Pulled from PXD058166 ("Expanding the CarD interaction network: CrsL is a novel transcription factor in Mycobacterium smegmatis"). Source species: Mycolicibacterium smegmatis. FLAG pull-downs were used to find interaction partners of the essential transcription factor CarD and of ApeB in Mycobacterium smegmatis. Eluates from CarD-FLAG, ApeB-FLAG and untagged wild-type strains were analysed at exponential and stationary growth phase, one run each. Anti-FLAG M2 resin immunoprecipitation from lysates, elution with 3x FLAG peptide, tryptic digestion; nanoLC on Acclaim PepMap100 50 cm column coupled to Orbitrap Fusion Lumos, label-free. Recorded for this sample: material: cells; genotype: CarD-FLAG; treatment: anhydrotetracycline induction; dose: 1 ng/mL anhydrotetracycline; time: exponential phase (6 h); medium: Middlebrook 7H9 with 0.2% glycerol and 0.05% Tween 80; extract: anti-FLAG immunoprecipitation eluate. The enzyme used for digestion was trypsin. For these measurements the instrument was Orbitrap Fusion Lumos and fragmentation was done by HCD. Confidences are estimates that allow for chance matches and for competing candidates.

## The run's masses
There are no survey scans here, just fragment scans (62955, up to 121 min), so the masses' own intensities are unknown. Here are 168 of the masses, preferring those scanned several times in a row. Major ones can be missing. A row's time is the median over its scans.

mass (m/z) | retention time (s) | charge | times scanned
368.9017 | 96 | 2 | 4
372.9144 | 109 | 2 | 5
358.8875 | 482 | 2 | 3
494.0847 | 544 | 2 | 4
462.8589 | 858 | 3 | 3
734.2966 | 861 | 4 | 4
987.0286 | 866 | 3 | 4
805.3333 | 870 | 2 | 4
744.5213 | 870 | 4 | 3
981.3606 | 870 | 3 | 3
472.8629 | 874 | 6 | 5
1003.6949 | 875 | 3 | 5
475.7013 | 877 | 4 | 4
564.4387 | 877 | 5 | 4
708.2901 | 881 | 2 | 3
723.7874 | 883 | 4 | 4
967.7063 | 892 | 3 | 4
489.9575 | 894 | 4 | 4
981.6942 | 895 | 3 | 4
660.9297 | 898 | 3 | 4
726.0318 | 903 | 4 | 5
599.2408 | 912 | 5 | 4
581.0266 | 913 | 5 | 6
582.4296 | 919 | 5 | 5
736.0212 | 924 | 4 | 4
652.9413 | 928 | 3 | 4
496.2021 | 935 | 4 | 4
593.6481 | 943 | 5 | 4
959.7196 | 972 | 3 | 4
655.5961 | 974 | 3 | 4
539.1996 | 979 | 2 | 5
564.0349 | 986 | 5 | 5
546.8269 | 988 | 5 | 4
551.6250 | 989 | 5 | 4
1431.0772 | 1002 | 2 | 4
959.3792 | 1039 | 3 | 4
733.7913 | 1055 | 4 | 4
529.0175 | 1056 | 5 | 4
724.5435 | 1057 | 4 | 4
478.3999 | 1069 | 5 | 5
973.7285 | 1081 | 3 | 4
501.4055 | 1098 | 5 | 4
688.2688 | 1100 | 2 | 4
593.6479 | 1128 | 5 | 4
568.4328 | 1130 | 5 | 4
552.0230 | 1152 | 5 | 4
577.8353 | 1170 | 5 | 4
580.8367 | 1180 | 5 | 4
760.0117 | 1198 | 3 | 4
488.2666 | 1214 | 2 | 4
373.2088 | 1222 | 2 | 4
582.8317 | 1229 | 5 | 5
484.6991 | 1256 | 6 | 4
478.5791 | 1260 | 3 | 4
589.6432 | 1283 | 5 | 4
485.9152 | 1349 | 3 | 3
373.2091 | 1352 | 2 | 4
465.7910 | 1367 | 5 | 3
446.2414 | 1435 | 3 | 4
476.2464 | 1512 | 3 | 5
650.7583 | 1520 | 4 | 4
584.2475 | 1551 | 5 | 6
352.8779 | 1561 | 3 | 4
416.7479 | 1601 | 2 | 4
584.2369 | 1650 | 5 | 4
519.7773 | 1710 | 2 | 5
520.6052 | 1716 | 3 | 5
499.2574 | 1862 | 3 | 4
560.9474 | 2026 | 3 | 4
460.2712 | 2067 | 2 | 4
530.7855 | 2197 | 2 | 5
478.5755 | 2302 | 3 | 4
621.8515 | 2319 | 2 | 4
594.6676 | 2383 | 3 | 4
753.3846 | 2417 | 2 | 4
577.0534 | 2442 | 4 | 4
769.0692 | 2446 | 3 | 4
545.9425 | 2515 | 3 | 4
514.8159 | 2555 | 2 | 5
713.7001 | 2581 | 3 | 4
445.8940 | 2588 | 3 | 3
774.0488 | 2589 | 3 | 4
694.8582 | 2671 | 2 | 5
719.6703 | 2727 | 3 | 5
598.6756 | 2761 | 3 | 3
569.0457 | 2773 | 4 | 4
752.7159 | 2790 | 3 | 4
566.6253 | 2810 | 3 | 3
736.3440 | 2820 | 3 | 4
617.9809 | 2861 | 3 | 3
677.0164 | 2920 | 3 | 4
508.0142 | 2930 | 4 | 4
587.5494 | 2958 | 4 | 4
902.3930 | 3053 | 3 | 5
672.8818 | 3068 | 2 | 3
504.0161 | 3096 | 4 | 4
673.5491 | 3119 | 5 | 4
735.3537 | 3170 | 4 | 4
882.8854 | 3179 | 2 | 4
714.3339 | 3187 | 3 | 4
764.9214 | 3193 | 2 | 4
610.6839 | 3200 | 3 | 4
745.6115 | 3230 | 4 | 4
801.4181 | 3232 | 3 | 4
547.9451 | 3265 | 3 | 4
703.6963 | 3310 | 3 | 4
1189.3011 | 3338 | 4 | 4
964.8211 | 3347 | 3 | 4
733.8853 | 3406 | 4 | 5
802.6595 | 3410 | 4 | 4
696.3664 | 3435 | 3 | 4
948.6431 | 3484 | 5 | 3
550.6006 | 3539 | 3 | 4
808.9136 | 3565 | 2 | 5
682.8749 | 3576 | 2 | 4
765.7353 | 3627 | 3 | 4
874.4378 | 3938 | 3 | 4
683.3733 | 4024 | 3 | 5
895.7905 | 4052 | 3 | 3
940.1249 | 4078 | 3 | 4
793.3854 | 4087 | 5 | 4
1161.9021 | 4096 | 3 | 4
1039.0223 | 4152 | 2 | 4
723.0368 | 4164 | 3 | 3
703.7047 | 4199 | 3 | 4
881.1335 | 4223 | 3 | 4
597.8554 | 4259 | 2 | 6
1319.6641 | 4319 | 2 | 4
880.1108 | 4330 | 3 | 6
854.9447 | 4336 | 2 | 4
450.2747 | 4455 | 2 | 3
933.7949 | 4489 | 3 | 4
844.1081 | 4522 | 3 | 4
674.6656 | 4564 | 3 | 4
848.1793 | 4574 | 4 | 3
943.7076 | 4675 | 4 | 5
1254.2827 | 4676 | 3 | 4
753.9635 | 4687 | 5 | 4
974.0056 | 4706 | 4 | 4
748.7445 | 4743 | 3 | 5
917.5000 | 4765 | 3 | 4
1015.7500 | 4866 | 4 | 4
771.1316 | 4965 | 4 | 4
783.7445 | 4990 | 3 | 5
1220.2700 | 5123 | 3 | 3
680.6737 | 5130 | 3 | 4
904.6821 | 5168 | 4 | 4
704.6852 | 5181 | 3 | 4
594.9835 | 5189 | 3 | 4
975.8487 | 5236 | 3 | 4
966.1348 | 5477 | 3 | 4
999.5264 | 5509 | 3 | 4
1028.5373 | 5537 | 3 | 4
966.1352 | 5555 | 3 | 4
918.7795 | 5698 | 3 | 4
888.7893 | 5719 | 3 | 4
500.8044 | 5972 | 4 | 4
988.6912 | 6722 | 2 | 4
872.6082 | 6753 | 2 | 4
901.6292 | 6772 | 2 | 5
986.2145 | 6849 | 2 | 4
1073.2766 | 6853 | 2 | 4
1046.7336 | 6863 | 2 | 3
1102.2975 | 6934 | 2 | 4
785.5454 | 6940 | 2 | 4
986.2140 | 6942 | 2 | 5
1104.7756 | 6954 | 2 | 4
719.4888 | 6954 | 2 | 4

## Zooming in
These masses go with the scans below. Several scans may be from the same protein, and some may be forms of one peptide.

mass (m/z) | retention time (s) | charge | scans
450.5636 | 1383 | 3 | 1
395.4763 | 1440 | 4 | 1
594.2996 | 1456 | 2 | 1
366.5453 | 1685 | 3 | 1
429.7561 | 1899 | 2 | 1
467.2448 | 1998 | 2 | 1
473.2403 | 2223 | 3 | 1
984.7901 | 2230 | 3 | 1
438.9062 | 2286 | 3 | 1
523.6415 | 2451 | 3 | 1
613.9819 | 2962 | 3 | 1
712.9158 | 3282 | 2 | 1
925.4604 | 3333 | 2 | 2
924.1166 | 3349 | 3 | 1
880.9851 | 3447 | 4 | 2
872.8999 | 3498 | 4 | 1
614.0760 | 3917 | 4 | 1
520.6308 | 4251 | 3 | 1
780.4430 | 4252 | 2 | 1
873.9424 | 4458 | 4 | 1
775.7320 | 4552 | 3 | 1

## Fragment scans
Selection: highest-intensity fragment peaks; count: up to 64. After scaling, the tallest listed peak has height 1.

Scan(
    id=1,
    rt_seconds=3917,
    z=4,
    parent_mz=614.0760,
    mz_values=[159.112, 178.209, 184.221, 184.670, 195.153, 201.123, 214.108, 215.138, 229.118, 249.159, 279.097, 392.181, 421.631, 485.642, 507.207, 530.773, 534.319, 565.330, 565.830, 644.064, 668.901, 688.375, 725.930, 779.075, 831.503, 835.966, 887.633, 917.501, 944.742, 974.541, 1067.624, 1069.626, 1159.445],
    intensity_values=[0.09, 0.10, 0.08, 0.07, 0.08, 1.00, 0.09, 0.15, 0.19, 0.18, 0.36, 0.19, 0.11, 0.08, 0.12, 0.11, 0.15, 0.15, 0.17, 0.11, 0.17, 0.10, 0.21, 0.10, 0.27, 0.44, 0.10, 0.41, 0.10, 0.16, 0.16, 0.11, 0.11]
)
Ions assigned:
* 201.123 = a2
* 835.966 = y16++
* 917.501 = y17++
* 279.097 = YD internal
* 831.503 = y8
* 725.930 = y14++
* 392.181 = b3
* 229.118 = b2
* 668.901 = y13++
* 1067.624 = y10
* 534.319 = y10++
* 507.207 = b4
Suggested sequence: DIYDLYGYNAVVHVLSASGIRK
Est. probability: 0.90
From: Probable cell division protein WhiA (whiA, A0QWV9)

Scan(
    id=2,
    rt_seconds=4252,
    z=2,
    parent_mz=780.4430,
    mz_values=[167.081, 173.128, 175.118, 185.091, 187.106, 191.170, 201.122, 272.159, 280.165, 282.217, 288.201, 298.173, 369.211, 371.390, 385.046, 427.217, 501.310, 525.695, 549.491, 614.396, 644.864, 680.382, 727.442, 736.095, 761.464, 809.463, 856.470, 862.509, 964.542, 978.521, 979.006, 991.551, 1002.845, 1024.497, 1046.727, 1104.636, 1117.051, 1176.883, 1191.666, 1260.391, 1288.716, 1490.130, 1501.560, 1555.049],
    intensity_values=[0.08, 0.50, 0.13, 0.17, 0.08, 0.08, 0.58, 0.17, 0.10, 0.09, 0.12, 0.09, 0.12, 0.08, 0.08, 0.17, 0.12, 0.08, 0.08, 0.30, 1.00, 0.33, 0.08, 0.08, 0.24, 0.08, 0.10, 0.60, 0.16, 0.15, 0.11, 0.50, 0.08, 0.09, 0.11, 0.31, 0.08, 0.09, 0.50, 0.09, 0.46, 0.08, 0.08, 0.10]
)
Ions assigned:
* 644.864 = y11++
* 862.509 = y7
* 201.122 = b2
* 991.551 = y8
* 1191.666 = y10
* 173.128 = a2
* 1288.716 = y11
* 680.382 = y12++
* 1104.636 = y9
* 614.396 = y5
* 761.464 = y6
* 185.091 = PS internal
* 272.159 = b3
* 427.217 = PSLE internal
* 175.118 = y1
* 288.201 = y2
* 501.310 = y4
* 369.211 = b4
* 280.165 = PSL-H2O internal
* 298.173 = PSL internal
* 167.081 = PS-H2O internal
Suggested sequence: TVAPSLETFLNVIR
Est. probability: 0.99
From: Small ribosomal subunit protein bS6 (rpsF, A0R7F9)

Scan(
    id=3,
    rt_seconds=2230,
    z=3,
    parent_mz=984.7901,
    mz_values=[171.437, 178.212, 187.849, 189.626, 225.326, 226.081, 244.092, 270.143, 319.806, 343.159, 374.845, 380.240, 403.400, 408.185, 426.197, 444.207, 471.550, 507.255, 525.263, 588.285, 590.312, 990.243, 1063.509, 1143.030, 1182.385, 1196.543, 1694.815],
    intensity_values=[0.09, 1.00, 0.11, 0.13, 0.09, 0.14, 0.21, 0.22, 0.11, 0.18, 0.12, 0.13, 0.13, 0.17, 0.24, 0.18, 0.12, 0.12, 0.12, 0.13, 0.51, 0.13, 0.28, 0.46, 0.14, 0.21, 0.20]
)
Ions assigned: nothing assigned
Suggested sequence: unassigned

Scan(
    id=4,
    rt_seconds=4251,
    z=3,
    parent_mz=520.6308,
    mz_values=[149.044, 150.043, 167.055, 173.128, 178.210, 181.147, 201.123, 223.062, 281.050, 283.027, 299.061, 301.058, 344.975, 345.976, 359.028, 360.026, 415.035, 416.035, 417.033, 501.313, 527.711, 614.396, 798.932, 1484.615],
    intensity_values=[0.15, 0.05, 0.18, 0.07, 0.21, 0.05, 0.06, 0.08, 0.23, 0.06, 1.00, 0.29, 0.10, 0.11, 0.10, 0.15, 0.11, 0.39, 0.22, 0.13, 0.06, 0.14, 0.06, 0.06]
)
Same neutral mass as scan 2, in a different charge state and at about the same time. Recurring here: scan 2's b2, y4 and y5.
Ions assigned:
* 614.396 = y5
* 501.313 = y4
* 173.128 = a2
* 201.123 = b2
Suggested sequence: TVAPSLETFLNVIR
Est. probability: 0.60
From: Small ribosomal subunit protein bS6 (rpsF, A0R7F9), if the peptide is right

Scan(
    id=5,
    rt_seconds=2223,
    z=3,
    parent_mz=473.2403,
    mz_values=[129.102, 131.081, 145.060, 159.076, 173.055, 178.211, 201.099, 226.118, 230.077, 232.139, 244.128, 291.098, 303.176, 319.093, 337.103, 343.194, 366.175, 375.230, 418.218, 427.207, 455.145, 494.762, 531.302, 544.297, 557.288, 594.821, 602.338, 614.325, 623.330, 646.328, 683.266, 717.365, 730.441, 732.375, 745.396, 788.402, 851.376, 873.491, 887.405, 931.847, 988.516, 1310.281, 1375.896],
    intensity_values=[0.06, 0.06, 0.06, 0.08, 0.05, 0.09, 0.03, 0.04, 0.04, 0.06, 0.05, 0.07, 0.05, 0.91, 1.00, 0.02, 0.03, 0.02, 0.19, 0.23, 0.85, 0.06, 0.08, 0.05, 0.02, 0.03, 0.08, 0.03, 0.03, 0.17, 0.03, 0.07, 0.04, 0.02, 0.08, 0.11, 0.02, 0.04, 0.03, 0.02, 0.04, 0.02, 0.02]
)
Ions assigned:
* 418.218 = y3
* 646.328 = y5
* 745.396 = y6
* 531.302 = y4
* 232.139 = y2
* 145.060 = a2
* 494.762 = y8++
* 173.055 = b2
* 544.297 = y9++
* 988.516 = y8
* 230.077 = b3
* 873.491 = y7
* 594.821 = y10++
* 614.325 = y11-H2O++
* 201.099 = y3-NH3++
* 623.330 = y11++
* 887.405 = b9
* 343.194 = VDK internal
Suggested sequence: DGGTVDKVDIWGR
Est. probability: 0.99
From: Small ribosomal subunit protein bS6 (rpsF, A0R7F9)
Apparently also in the isolation window: SAADWLAGR/2 at m/z 473.74, with b2 159.076, y3 303.176, y5 602.338, y6 717.365, y7 788.402

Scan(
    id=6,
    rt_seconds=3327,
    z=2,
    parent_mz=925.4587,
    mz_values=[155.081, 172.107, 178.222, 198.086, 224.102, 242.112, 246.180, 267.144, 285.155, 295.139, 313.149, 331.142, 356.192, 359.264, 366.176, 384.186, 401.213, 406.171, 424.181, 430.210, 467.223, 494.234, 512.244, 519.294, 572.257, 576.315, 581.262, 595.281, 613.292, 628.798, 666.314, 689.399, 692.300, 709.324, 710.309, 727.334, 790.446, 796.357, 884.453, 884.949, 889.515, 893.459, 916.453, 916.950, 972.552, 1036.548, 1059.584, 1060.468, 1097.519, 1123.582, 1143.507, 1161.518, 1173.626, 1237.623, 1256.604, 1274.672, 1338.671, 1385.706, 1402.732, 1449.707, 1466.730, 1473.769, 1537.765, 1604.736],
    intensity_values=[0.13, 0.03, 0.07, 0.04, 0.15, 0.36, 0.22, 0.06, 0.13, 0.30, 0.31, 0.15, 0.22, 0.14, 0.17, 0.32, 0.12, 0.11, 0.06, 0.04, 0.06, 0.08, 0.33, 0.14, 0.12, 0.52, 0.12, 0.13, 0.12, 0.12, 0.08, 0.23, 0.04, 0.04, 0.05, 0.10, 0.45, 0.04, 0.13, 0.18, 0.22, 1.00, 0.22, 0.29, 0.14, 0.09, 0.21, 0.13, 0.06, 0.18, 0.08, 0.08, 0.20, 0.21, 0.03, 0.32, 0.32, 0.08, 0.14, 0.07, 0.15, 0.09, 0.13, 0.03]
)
Ions assigned:
* 893.459 = prec-CH4SO++
* 576.315 = y5
* 790.446 = y7
* 242.112 = b3
* 512.244 = b6
* 384.186 = b5
* 1338.671 = y12
* 1274.672 = y12-CH4SO
* 313.149 = b4
* 295.139 = b4-H2O
* 916.950 = prec-NH3++
* 689.399 = y6
* 916.453 = prec-H2O++
* 356.192 = a5
* 889.515 = y8
* 246.180 = y2
* 1059.584 = y10-CH4SO
* 1237.623 = y11
* 1173.626 = y11-CH4SO
* 1123.582 = y10
* 366.176 = b5-H2O
* 331.142 = LGC[+57.0215] internal
* 1466.730 = y13
* 224.102 = b3-H2O
* 519.294 = y4
* 1402.732 = y13-CH4SO
* 359.264 = y3
* 972.552 = y9-CH4SO
* 155.081 = b2
* 595.281 = b7-H2O
* 1537.765 = y14
* 285.155 = a4
* 1060.468 = b11
* 613.292 = b7
* 727.334 = b8
* 1036.548 = y9
* 1473.769 = y14-CH4SO
* 494.234 = b6-H2O
* 1161.518 = b12
* 1143.507 = b12-H2O
* 1449.707 = y13-NH3
* 1097.519 = b12-CH4SO
* 710.309 = b8-NH3
* 430.210 = GC[+57.0215]LV internal
* 796.357 = b9-H2O
* 709.324 = b8-H2O
* 1604.736 = b16
Suggested sequence: PGSAAQTNSM[+15.9949]VTLGC[+57.0215]LVK
Est. probability: 0.99

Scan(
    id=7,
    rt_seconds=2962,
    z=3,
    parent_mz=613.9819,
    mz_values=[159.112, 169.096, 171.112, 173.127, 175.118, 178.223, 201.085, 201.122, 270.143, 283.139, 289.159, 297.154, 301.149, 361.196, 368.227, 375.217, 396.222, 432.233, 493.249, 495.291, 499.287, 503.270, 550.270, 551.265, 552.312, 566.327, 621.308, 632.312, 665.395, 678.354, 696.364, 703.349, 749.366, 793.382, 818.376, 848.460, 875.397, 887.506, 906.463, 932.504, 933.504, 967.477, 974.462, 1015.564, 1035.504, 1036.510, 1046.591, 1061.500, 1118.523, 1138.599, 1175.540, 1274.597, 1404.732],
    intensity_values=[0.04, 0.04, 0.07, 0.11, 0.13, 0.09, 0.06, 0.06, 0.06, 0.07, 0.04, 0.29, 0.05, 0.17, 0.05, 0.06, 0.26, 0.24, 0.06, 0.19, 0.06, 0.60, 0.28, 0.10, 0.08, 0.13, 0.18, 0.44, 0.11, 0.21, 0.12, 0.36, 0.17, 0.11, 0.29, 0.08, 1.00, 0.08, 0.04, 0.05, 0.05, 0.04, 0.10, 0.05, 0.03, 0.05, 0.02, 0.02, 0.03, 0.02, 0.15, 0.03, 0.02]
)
Ions assigned:
* 875.397 = y8
* 503.270 = y4
* 632.312 = y5
* 703.349 = y6
* 818.376 = y7
* 297.154 = PAQ internal
* 396.222 = PAQV internal
* 432.233 = y3
* 495.291 = PAQVV internal
* 361.196 = y2
* 1175.540 = y12
* 566.327 = b6
* 175.118 = y1
* 665.395 = b7
* 974.462 = y9
* 552.312 = PAQVVG internal
* 848.460 = b10-H2O
* 171.112 = b2
* 201.085 = AE internal
* 301.149 = VGGS internal
* 169.096 = PA internal
* 1274.597 = y13
* 1118.523 = y11
* 1061.500 = y10
Suggested sequence: GLPAQVVGGSVGDAEAAWR
Est. probability: 0.99
From: Probable cell division protein WhiA (whiA, A0QWV9)
Apparently also in the isolation window: SISISVAGGGGGFGAAGGFGGR/3 at m/z 613.64, with b2 201.122, y3 289.159, y5 493.249, y6 550.270, y7 621.308, y9 749.366

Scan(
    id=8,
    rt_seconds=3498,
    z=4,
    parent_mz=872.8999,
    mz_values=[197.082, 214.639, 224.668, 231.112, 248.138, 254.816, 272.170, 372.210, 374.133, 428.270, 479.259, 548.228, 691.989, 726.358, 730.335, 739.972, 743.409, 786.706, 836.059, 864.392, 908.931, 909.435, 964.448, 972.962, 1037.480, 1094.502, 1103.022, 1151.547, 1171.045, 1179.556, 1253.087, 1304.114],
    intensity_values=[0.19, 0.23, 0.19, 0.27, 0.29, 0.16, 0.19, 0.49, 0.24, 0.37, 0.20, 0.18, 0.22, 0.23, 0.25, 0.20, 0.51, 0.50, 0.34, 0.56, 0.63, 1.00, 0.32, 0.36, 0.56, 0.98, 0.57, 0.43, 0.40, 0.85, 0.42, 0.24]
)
Ions assigned:
* 909.435 = y15++ iso1
* 1094.502 = y18++
* 1179.556 = y20++
* 908.931 = y15++
* 1037.480 = y17++
* 743.409 = y6
* 786.706 = y20+++
* 372.210 = y6++
* 1253.087 = y21++
* 1171.045 = y20-NH3++
* 428.270 = y3
* 972.962 = y16++
* 964.448 = y16-NH3++
* 248.138 = a2
* 374.133 = b3-NH3
* 214.639 = y3++
* 726.358 = y12++
* 691.989 = y17+++
* 479.259 = y8++
* 272.170 = y2
Suggested sequence: QFDGTGNYTFGLNEQSMFHEIDVDSIDRPR
Est. probability: 0.90
From: Large ribosomal subunit protein uL5 (rplE, A0QSG1)

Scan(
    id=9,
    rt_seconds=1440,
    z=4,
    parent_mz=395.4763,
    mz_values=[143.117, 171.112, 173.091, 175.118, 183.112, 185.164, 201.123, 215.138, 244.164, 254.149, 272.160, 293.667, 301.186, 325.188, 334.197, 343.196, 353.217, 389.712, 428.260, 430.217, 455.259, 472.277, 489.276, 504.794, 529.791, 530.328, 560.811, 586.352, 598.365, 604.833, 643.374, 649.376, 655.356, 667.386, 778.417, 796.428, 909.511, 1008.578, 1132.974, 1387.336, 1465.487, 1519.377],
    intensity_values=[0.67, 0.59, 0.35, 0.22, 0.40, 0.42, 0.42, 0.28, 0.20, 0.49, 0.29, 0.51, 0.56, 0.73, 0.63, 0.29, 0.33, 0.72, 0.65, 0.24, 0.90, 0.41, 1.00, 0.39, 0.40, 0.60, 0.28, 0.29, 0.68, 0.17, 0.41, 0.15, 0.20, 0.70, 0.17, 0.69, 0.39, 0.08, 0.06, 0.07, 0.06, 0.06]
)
Ions assigned:
* 455.259 = y8++
* 325.188 = y6-H2O++
* 389.712 = y7-H2O++
* 667.386 = y6
* 796.428 = y7
* 143.117 = a2
* 334.197 = y6++
* 530.328 = y5
* 171.112 = b2
* 301.186 = y3
* 254.149 = AVT-H2O internal
* 201.123 = VT internal
* 183.112 = VT-H2O internal
* 504.794 = y9++
* 909.511 = y8
* 173.091 = TA internal
* 353.217 = b4-H2O
* 272.160 = AVT internal
* 343.196 = AVTA internal
* 244.164 = y2
* 655.356 = y12++
* 778.417 = y7-H2O
* 604.833 = y11++
* 649.376 = y6-H2O
* 1008.578 = y9
Suggested sequence: VAVTAEVLEHTKGPK
Est. probability: 0.99
From: Large ribosomal subunit protein bL21 (rplU, A0R151)

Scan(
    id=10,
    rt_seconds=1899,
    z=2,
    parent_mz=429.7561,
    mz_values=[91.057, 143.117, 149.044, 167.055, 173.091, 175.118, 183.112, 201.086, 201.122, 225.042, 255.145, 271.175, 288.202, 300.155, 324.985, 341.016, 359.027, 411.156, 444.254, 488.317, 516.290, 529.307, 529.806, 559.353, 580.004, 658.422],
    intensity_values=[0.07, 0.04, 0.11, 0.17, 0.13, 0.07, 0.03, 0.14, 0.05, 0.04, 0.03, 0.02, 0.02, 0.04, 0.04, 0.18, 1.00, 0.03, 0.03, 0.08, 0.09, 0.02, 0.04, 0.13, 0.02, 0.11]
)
Ions assigned:
* 201.086 = b2
* 559.353 = y5
* 173.091 = a2
* 658.422 = y6
* 488.317 = y4
* 175.118 = y1
* 300.155 = b3
* 288.202 = y2
* 271.175 = y2-NH3
Suggested sequence: AEVASLLR
Est. probability: 0.99
From: Probable cell division protein WhiA (whiA, A0QWV9)

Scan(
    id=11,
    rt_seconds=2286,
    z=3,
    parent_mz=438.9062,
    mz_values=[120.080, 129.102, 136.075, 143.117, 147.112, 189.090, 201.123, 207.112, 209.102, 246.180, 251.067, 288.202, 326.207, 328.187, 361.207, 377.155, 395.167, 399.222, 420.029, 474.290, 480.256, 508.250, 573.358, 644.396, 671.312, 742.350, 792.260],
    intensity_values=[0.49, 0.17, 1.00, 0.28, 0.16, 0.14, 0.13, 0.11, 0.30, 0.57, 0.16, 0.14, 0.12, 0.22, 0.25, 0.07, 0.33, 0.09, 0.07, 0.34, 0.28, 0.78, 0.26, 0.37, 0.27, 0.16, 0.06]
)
Ions assigned:
* 136.075 = immonium Y
* 508.250 = b5
* 246.180 = y2
* 644.396 = y6
* 474.290 = y4
* 395.167 = b4
* 209.102 = b2
* 480.256 = a5
* 671.312 = b6
* 573.358 = y5
* 361.207 = y3
* 328.187 = VID internal
* 129.102 = y1-H2O
* 147.112 = y1
* 742.350 = b7
* 399.222 = AVID internal
* 377.155 = b4-H2O
Suggested sequence: HAEGIYAVIDVK
Est. probability: 0.99
From: Small ribosomal subunit protein bS6 (rpsF, A0R7F9)

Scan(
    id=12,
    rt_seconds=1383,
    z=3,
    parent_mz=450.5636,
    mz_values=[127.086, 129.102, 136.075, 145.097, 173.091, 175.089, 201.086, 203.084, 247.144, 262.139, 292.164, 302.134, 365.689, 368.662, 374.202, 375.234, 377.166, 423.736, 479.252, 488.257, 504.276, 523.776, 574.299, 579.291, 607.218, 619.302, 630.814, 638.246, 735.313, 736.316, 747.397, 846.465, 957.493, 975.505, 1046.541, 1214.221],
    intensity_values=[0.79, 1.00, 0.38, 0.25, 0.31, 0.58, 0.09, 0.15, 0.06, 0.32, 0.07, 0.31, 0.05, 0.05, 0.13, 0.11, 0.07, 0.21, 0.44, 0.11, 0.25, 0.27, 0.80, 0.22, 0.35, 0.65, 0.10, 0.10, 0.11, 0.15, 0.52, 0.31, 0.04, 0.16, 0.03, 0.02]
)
Ions assigned:
* 574.299 = y10++
* 619.302 = y5
* 175.089 = a2
* 747.397 = y6
* 479.252 = y8-H2O++
* 173.091 = TA internal
* 846.465 = y7
* 302.134 = TAE internal
* 523.776 = y9++
* 504.276 = y4
* 145.097 = TA-CO internal
* 423.736 = y7++
* 975.505 = y8
* 203.084 = b2
* 374.202 = y6++
* 488.257 = y8++
* 375.234 = y3
* 630.814 = y11-H2O++
* 201.086 = AE internal
* 365.689 = y6-NH3++
* 957.493 = y8-H2O
* 1046.541 = y9
Suggested sequence: AMTAEVKDELSR
Est. probability: 0.99
From: Probable cell division protein WhiA (whiA, A0QWV9)

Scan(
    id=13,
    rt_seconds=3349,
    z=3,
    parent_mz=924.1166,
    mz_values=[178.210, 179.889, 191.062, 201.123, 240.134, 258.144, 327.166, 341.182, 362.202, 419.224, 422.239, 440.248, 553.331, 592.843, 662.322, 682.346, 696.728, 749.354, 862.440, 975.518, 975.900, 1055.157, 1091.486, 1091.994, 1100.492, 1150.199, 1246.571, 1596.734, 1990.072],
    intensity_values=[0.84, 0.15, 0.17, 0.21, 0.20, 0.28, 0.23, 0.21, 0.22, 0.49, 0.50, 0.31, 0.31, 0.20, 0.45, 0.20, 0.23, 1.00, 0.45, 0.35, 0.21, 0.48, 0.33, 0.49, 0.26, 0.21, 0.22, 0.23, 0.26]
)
Ions assigned: nothing assigned
Suggested sequence: no peptide assigned

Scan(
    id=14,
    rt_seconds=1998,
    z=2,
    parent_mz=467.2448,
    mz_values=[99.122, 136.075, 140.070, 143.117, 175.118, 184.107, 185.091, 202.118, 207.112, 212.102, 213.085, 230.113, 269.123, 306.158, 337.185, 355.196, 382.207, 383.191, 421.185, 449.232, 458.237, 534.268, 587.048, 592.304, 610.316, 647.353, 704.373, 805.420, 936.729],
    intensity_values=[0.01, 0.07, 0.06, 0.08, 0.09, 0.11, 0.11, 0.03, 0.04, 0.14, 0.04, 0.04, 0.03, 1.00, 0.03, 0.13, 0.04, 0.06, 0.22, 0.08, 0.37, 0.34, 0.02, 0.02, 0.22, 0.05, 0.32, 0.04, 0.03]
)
Ions assigned:
* 306.158 = y2
* 458.237 = prec-H2O++
* 534.268 = y4
* 704.373 = y6
* 421.185 = y3
* 610.316 = b6-H2O
* 212.102 = b2-H2O
* 175.118 = y1
* 383.191 = b4-NH3
* 647.353 = y5
* 805.420 = y7
* 213.085 = b2-NH3
* 382.207 = b4-H2O
* 230.113 = b2
* 202.118 = a2
* 269.123 = b3-H2O
Suggested sequence: QTGLLDMR
Est. probability: 0.99
From: Probable cell division protein WhiA (whiA, A0QWV9)

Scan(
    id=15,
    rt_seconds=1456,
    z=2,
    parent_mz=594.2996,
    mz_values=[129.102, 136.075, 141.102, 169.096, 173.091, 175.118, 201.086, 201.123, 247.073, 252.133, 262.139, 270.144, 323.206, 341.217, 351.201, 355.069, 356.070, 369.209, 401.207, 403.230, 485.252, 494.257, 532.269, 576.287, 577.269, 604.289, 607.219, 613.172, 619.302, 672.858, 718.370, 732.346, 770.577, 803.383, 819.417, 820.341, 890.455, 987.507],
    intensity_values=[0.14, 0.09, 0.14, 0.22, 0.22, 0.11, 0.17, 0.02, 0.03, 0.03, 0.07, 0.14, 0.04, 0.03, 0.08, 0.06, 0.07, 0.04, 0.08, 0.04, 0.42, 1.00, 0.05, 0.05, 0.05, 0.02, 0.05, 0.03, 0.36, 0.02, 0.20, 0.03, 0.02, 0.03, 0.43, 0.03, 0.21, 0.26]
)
Ions assigned:
* 494.257 = y9++
* 819.417 = y7
* 485.252 = y9-H2O++
* 619.302 = y5
* 987.507 = y9
* 169.096 = PA internal
* 173.091 = a2
* 890.455 = y8
* 718.370 = y6
* 201.086 = b2
* 270.144 = a3
* 141.102 = PA-CO internal
* 175.118 = y1
* 401.207 = y7-H2O++
* 532.269 = y4
* 403.230 = y3
* 201.123 = TV internal
Suggested sequence: AEPATVSELDR
Est. probability: 0.99
From: Small ribosomal subunit protein bS6 (rpsF, A0R7F9)

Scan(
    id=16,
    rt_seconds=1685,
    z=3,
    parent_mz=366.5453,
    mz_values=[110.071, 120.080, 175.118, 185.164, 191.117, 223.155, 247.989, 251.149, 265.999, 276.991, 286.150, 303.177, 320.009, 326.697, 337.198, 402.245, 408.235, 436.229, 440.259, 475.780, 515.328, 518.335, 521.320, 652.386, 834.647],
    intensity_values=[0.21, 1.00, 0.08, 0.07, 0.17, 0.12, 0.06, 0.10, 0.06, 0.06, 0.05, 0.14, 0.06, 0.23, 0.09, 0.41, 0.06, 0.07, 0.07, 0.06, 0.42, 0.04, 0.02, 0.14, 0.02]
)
Ions assigned:
* 120.080 = immonium F
* 515.328 = y5
* 402.245 = y4
* 326.697 = y6++
* 110.071 = immonium H
* 191.117 = a2
* 652.386 = y6
* 303.177 = y3
* 223.155 = LH-CO internal
* 251.149 = LH internal
* 175.118 = y1
* 440.259 = y9++
* 475.780 = y10++
* 286.150 = y3-NH3
Suggested sequence: FAGGLHIVAGR
Est. probability: 0.99
From: Probable cell division protein WhiA (whiA, A0QWV9)

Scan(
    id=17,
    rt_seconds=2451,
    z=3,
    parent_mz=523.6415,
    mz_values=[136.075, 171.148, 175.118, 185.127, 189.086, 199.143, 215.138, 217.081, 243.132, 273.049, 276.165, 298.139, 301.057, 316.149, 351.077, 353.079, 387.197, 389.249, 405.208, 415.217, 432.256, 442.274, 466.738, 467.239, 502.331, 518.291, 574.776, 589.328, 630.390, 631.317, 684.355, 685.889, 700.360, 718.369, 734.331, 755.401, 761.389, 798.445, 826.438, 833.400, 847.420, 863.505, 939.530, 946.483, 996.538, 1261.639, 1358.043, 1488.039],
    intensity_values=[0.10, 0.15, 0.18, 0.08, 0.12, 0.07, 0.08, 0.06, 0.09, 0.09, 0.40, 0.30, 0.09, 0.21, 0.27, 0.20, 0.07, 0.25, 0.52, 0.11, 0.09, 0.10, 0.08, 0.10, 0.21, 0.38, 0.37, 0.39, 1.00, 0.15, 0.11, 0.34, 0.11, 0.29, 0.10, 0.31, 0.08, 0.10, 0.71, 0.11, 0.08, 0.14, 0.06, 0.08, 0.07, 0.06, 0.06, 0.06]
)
Ions assigned:
* 630.390 = y6
* 826.438 = b8
* 405.208 = b8-NH3++
* 276.165 = y2
* 685.889 = y13++
* 755.401 = b7
* 389.249 = y3
* 502.331 = y4
* 175.118 = y1
* 171.148 = a2
* 798.445 = a8
* 215.138 = LT internal
* 185.127 = AI internal
* 199.143 = b2
* 996.538 = b10
* 939.530 = b9
Suggested sequence: VVVRDGEAIGALLTR
Est. probability: 0.99
From: Probable cell division protein WhiA (whiA, A0QWV9)

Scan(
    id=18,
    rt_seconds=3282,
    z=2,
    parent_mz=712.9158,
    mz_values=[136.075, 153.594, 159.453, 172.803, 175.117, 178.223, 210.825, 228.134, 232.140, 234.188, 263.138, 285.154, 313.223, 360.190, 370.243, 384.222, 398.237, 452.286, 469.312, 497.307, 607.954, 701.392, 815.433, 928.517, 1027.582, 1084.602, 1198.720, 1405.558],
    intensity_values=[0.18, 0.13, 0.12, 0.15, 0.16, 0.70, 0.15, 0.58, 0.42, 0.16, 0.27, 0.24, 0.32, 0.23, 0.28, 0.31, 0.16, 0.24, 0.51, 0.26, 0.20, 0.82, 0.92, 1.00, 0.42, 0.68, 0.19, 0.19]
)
Ions assigned:
* 928.517 = y9
* 815.433 = y8
* 701.392 = y7
* 1084.602 = y11
* 228.134 = b3
* 469.312 = a6
* 1027.582 = y10
* 232.140 = y2
* 384.222 = GVLN internal
* 370.243 = a5
* 497.307 = b6
* 285.154 = LNG internal
* 398.237 = b5
* 175.117 = y1
Suggested sequence: LGGLGVLNGEGLIGR
Est. probability: 0.99
From: Uncharacterized oxidoreductase MSMEG_1603/MSMEI_1564 (MSMEG_1603, A0QSU4)

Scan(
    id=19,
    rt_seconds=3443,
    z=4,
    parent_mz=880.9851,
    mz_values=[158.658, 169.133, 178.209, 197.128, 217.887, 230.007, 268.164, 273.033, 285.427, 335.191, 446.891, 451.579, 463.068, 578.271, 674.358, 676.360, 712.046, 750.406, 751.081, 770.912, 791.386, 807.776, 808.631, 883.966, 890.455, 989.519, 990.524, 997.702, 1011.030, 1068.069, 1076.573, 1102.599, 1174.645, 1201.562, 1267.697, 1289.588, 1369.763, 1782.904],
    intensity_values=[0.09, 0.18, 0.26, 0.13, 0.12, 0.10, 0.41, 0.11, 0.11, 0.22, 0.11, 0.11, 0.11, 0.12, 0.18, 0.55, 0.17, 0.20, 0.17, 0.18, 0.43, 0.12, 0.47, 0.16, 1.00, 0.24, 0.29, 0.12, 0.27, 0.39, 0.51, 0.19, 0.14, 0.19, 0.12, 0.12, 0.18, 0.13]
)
Ions assigned:
* 890.455 = y9
* 676.360 = y7
* 1076.573 = b22++
* 791.386 = y8
* 268.164 = PVA internal
* 1068.069 = b22-NH3++
* 990.524 = y10 iso1
* 1011.030 = b21-H2O++
* 989.519 = y10
* 335.191 = y3
* 750.406 = b23+++
* 1102.599 = y11
* 169.133 = PV-CO internal
* 770.912 = b15++
* 1369.763 = y14
* 1174.645 = b24++
* 197.128 = PV internal
Suggested sequence: VAAGDVVKVEKLDSEPGASVSLPVALVVDGANVTSK
Est. probability: 0.90
From: Large ribosomal subunit protein bL21 (rplU, A0R151)

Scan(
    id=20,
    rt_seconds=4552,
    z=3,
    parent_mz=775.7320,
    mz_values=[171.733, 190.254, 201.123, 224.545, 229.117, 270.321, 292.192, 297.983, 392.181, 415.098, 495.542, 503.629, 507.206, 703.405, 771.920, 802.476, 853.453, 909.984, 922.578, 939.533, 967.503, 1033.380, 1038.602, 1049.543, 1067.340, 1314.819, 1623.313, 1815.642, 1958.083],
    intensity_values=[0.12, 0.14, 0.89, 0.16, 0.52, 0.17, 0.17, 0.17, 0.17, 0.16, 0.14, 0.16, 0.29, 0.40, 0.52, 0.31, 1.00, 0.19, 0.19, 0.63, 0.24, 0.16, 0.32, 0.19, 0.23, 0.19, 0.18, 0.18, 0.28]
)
Compared with scan 1, the neutral mass is about 128.10 Da lighter. The peaks in common include that scan's b2, b3 and b4. Shifted by that mass, divided by the ion's charge: that scan's y8 to 703.405 (y7 here), y10 to 939.533 (y9 here), y16++ to 771.920 (y15++ here), y17++ to 853.453 (y16++ here).
Ions assigned:
* 853.453 = y16++
* 201.123 = a2
* 939.533 = y9
* 771.920 = y15++
* 229.117 = b2
* 703.405 = y7
* 1038.602 = y10
* 802.476 = y8
* 507.206 = b4
* 967.503 = y18++
* 909.984 = y17++
* 392.181 = b3
Suggested sequence: DIYDLYGYNAVVHVLSASGIR
Est. probability: 0.90
From: Probable cell division protein WhiA (whiA, A0QWV9)

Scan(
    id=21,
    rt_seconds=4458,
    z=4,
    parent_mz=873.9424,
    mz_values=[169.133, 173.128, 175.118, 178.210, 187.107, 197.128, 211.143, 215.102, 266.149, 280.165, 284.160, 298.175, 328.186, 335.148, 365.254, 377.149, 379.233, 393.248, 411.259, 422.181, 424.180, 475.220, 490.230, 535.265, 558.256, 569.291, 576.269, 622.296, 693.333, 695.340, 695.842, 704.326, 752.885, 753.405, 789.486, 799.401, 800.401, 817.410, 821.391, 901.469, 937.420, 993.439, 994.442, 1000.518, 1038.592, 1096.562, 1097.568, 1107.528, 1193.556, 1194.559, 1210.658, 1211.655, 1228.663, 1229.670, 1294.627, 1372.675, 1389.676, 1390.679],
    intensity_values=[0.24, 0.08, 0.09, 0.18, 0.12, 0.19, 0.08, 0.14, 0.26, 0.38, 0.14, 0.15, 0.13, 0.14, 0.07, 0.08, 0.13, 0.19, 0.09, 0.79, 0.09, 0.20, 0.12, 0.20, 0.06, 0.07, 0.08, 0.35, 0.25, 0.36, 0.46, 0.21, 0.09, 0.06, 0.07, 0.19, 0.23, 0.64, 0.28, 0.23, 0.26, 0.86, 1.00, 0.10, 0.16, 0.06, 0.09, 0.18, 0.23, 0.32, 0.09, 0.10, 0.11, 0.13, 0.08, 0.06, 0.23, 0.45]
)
Ions assigned: nothing assigned
Suggested sequence: unassigned

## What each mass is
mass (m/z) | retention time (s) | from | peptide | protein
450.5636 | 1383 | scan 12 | AMTAEVKDELSR | whiA
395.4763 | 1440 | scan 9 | VAVTAEVLEHTKGPK | rplU
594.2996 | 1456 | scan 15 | AEPATVSELDR | rpsF
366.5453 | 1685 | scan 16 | FAGGLHIVAGR | whiA
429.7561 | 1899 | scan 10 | AEVASLLR | whiA
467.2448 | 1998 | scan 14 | QTGLLDMR | whiA
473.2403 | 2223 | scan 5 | DGGTVDKVDIWGR | rpsF
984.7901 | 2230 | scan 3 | unlabelled | -
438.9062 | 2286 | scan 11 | HAEGIYAVIDVK | rpsF
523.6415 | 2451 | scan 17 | VVVRDGEAIGALLTR | whiA
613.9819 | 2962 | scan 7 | GLPAQVVGGSVGDAEAAWR | whiA
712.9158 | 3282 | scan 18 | LGGLGVLNGEGLIGR | MSMEG_1603
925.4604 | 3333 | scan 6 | PGSAAQTNSM[+15.9949]VTLGC[+57.0215]LVK | -
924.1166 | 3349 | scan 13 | unlabelled | -
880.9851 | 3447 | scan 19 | VAAGDVVKVEKLDSEPGASVSLPVALVVDGANVTSK | rplU
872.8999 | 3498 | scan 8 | QFDGTGNYTFGLNEQSMFHEIDVDSIDRPR | rplE
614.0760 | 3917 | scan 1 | DIYDLYGYNAVVHVLSASGIRK | whiA
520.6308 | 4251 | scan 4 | TVAPSLETFLNVIR (uncertain) | rpsF, if the peptide is right
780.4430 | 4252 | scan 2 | TVAPSLETFLNVIR | rpsF
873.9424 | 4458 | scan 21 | unlabelled | -
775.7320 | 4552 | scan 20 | DIYDLYGYNAVVHVLSASGIR | whiA

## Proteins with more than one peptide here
- Scans 1, 7, 10, 12, 14, 16, 17 and 20: 8 peptides of Probable cell division protein WhiA (whiA, A0QWV9). These scans cover residues 2-13, 24-42, 61-82, 100-107, 113-131 and 184-198 of its 327 residues.
- Scans 2, 5, 11 and 15: 4 peptides of Small ribosomal subunit protein bS6 (rpsF, A0R7F9). These scans cover residues 12-25, 27-39 and 49-71 of its 90 residues. Scan 4 may belong here too.
- Scans 9 and 19: 2 peptides of Large ribosomal subunit protein bL21 (rplU, A0R151). These scans cover residues 16-51 and 58-72 of its 103 residues.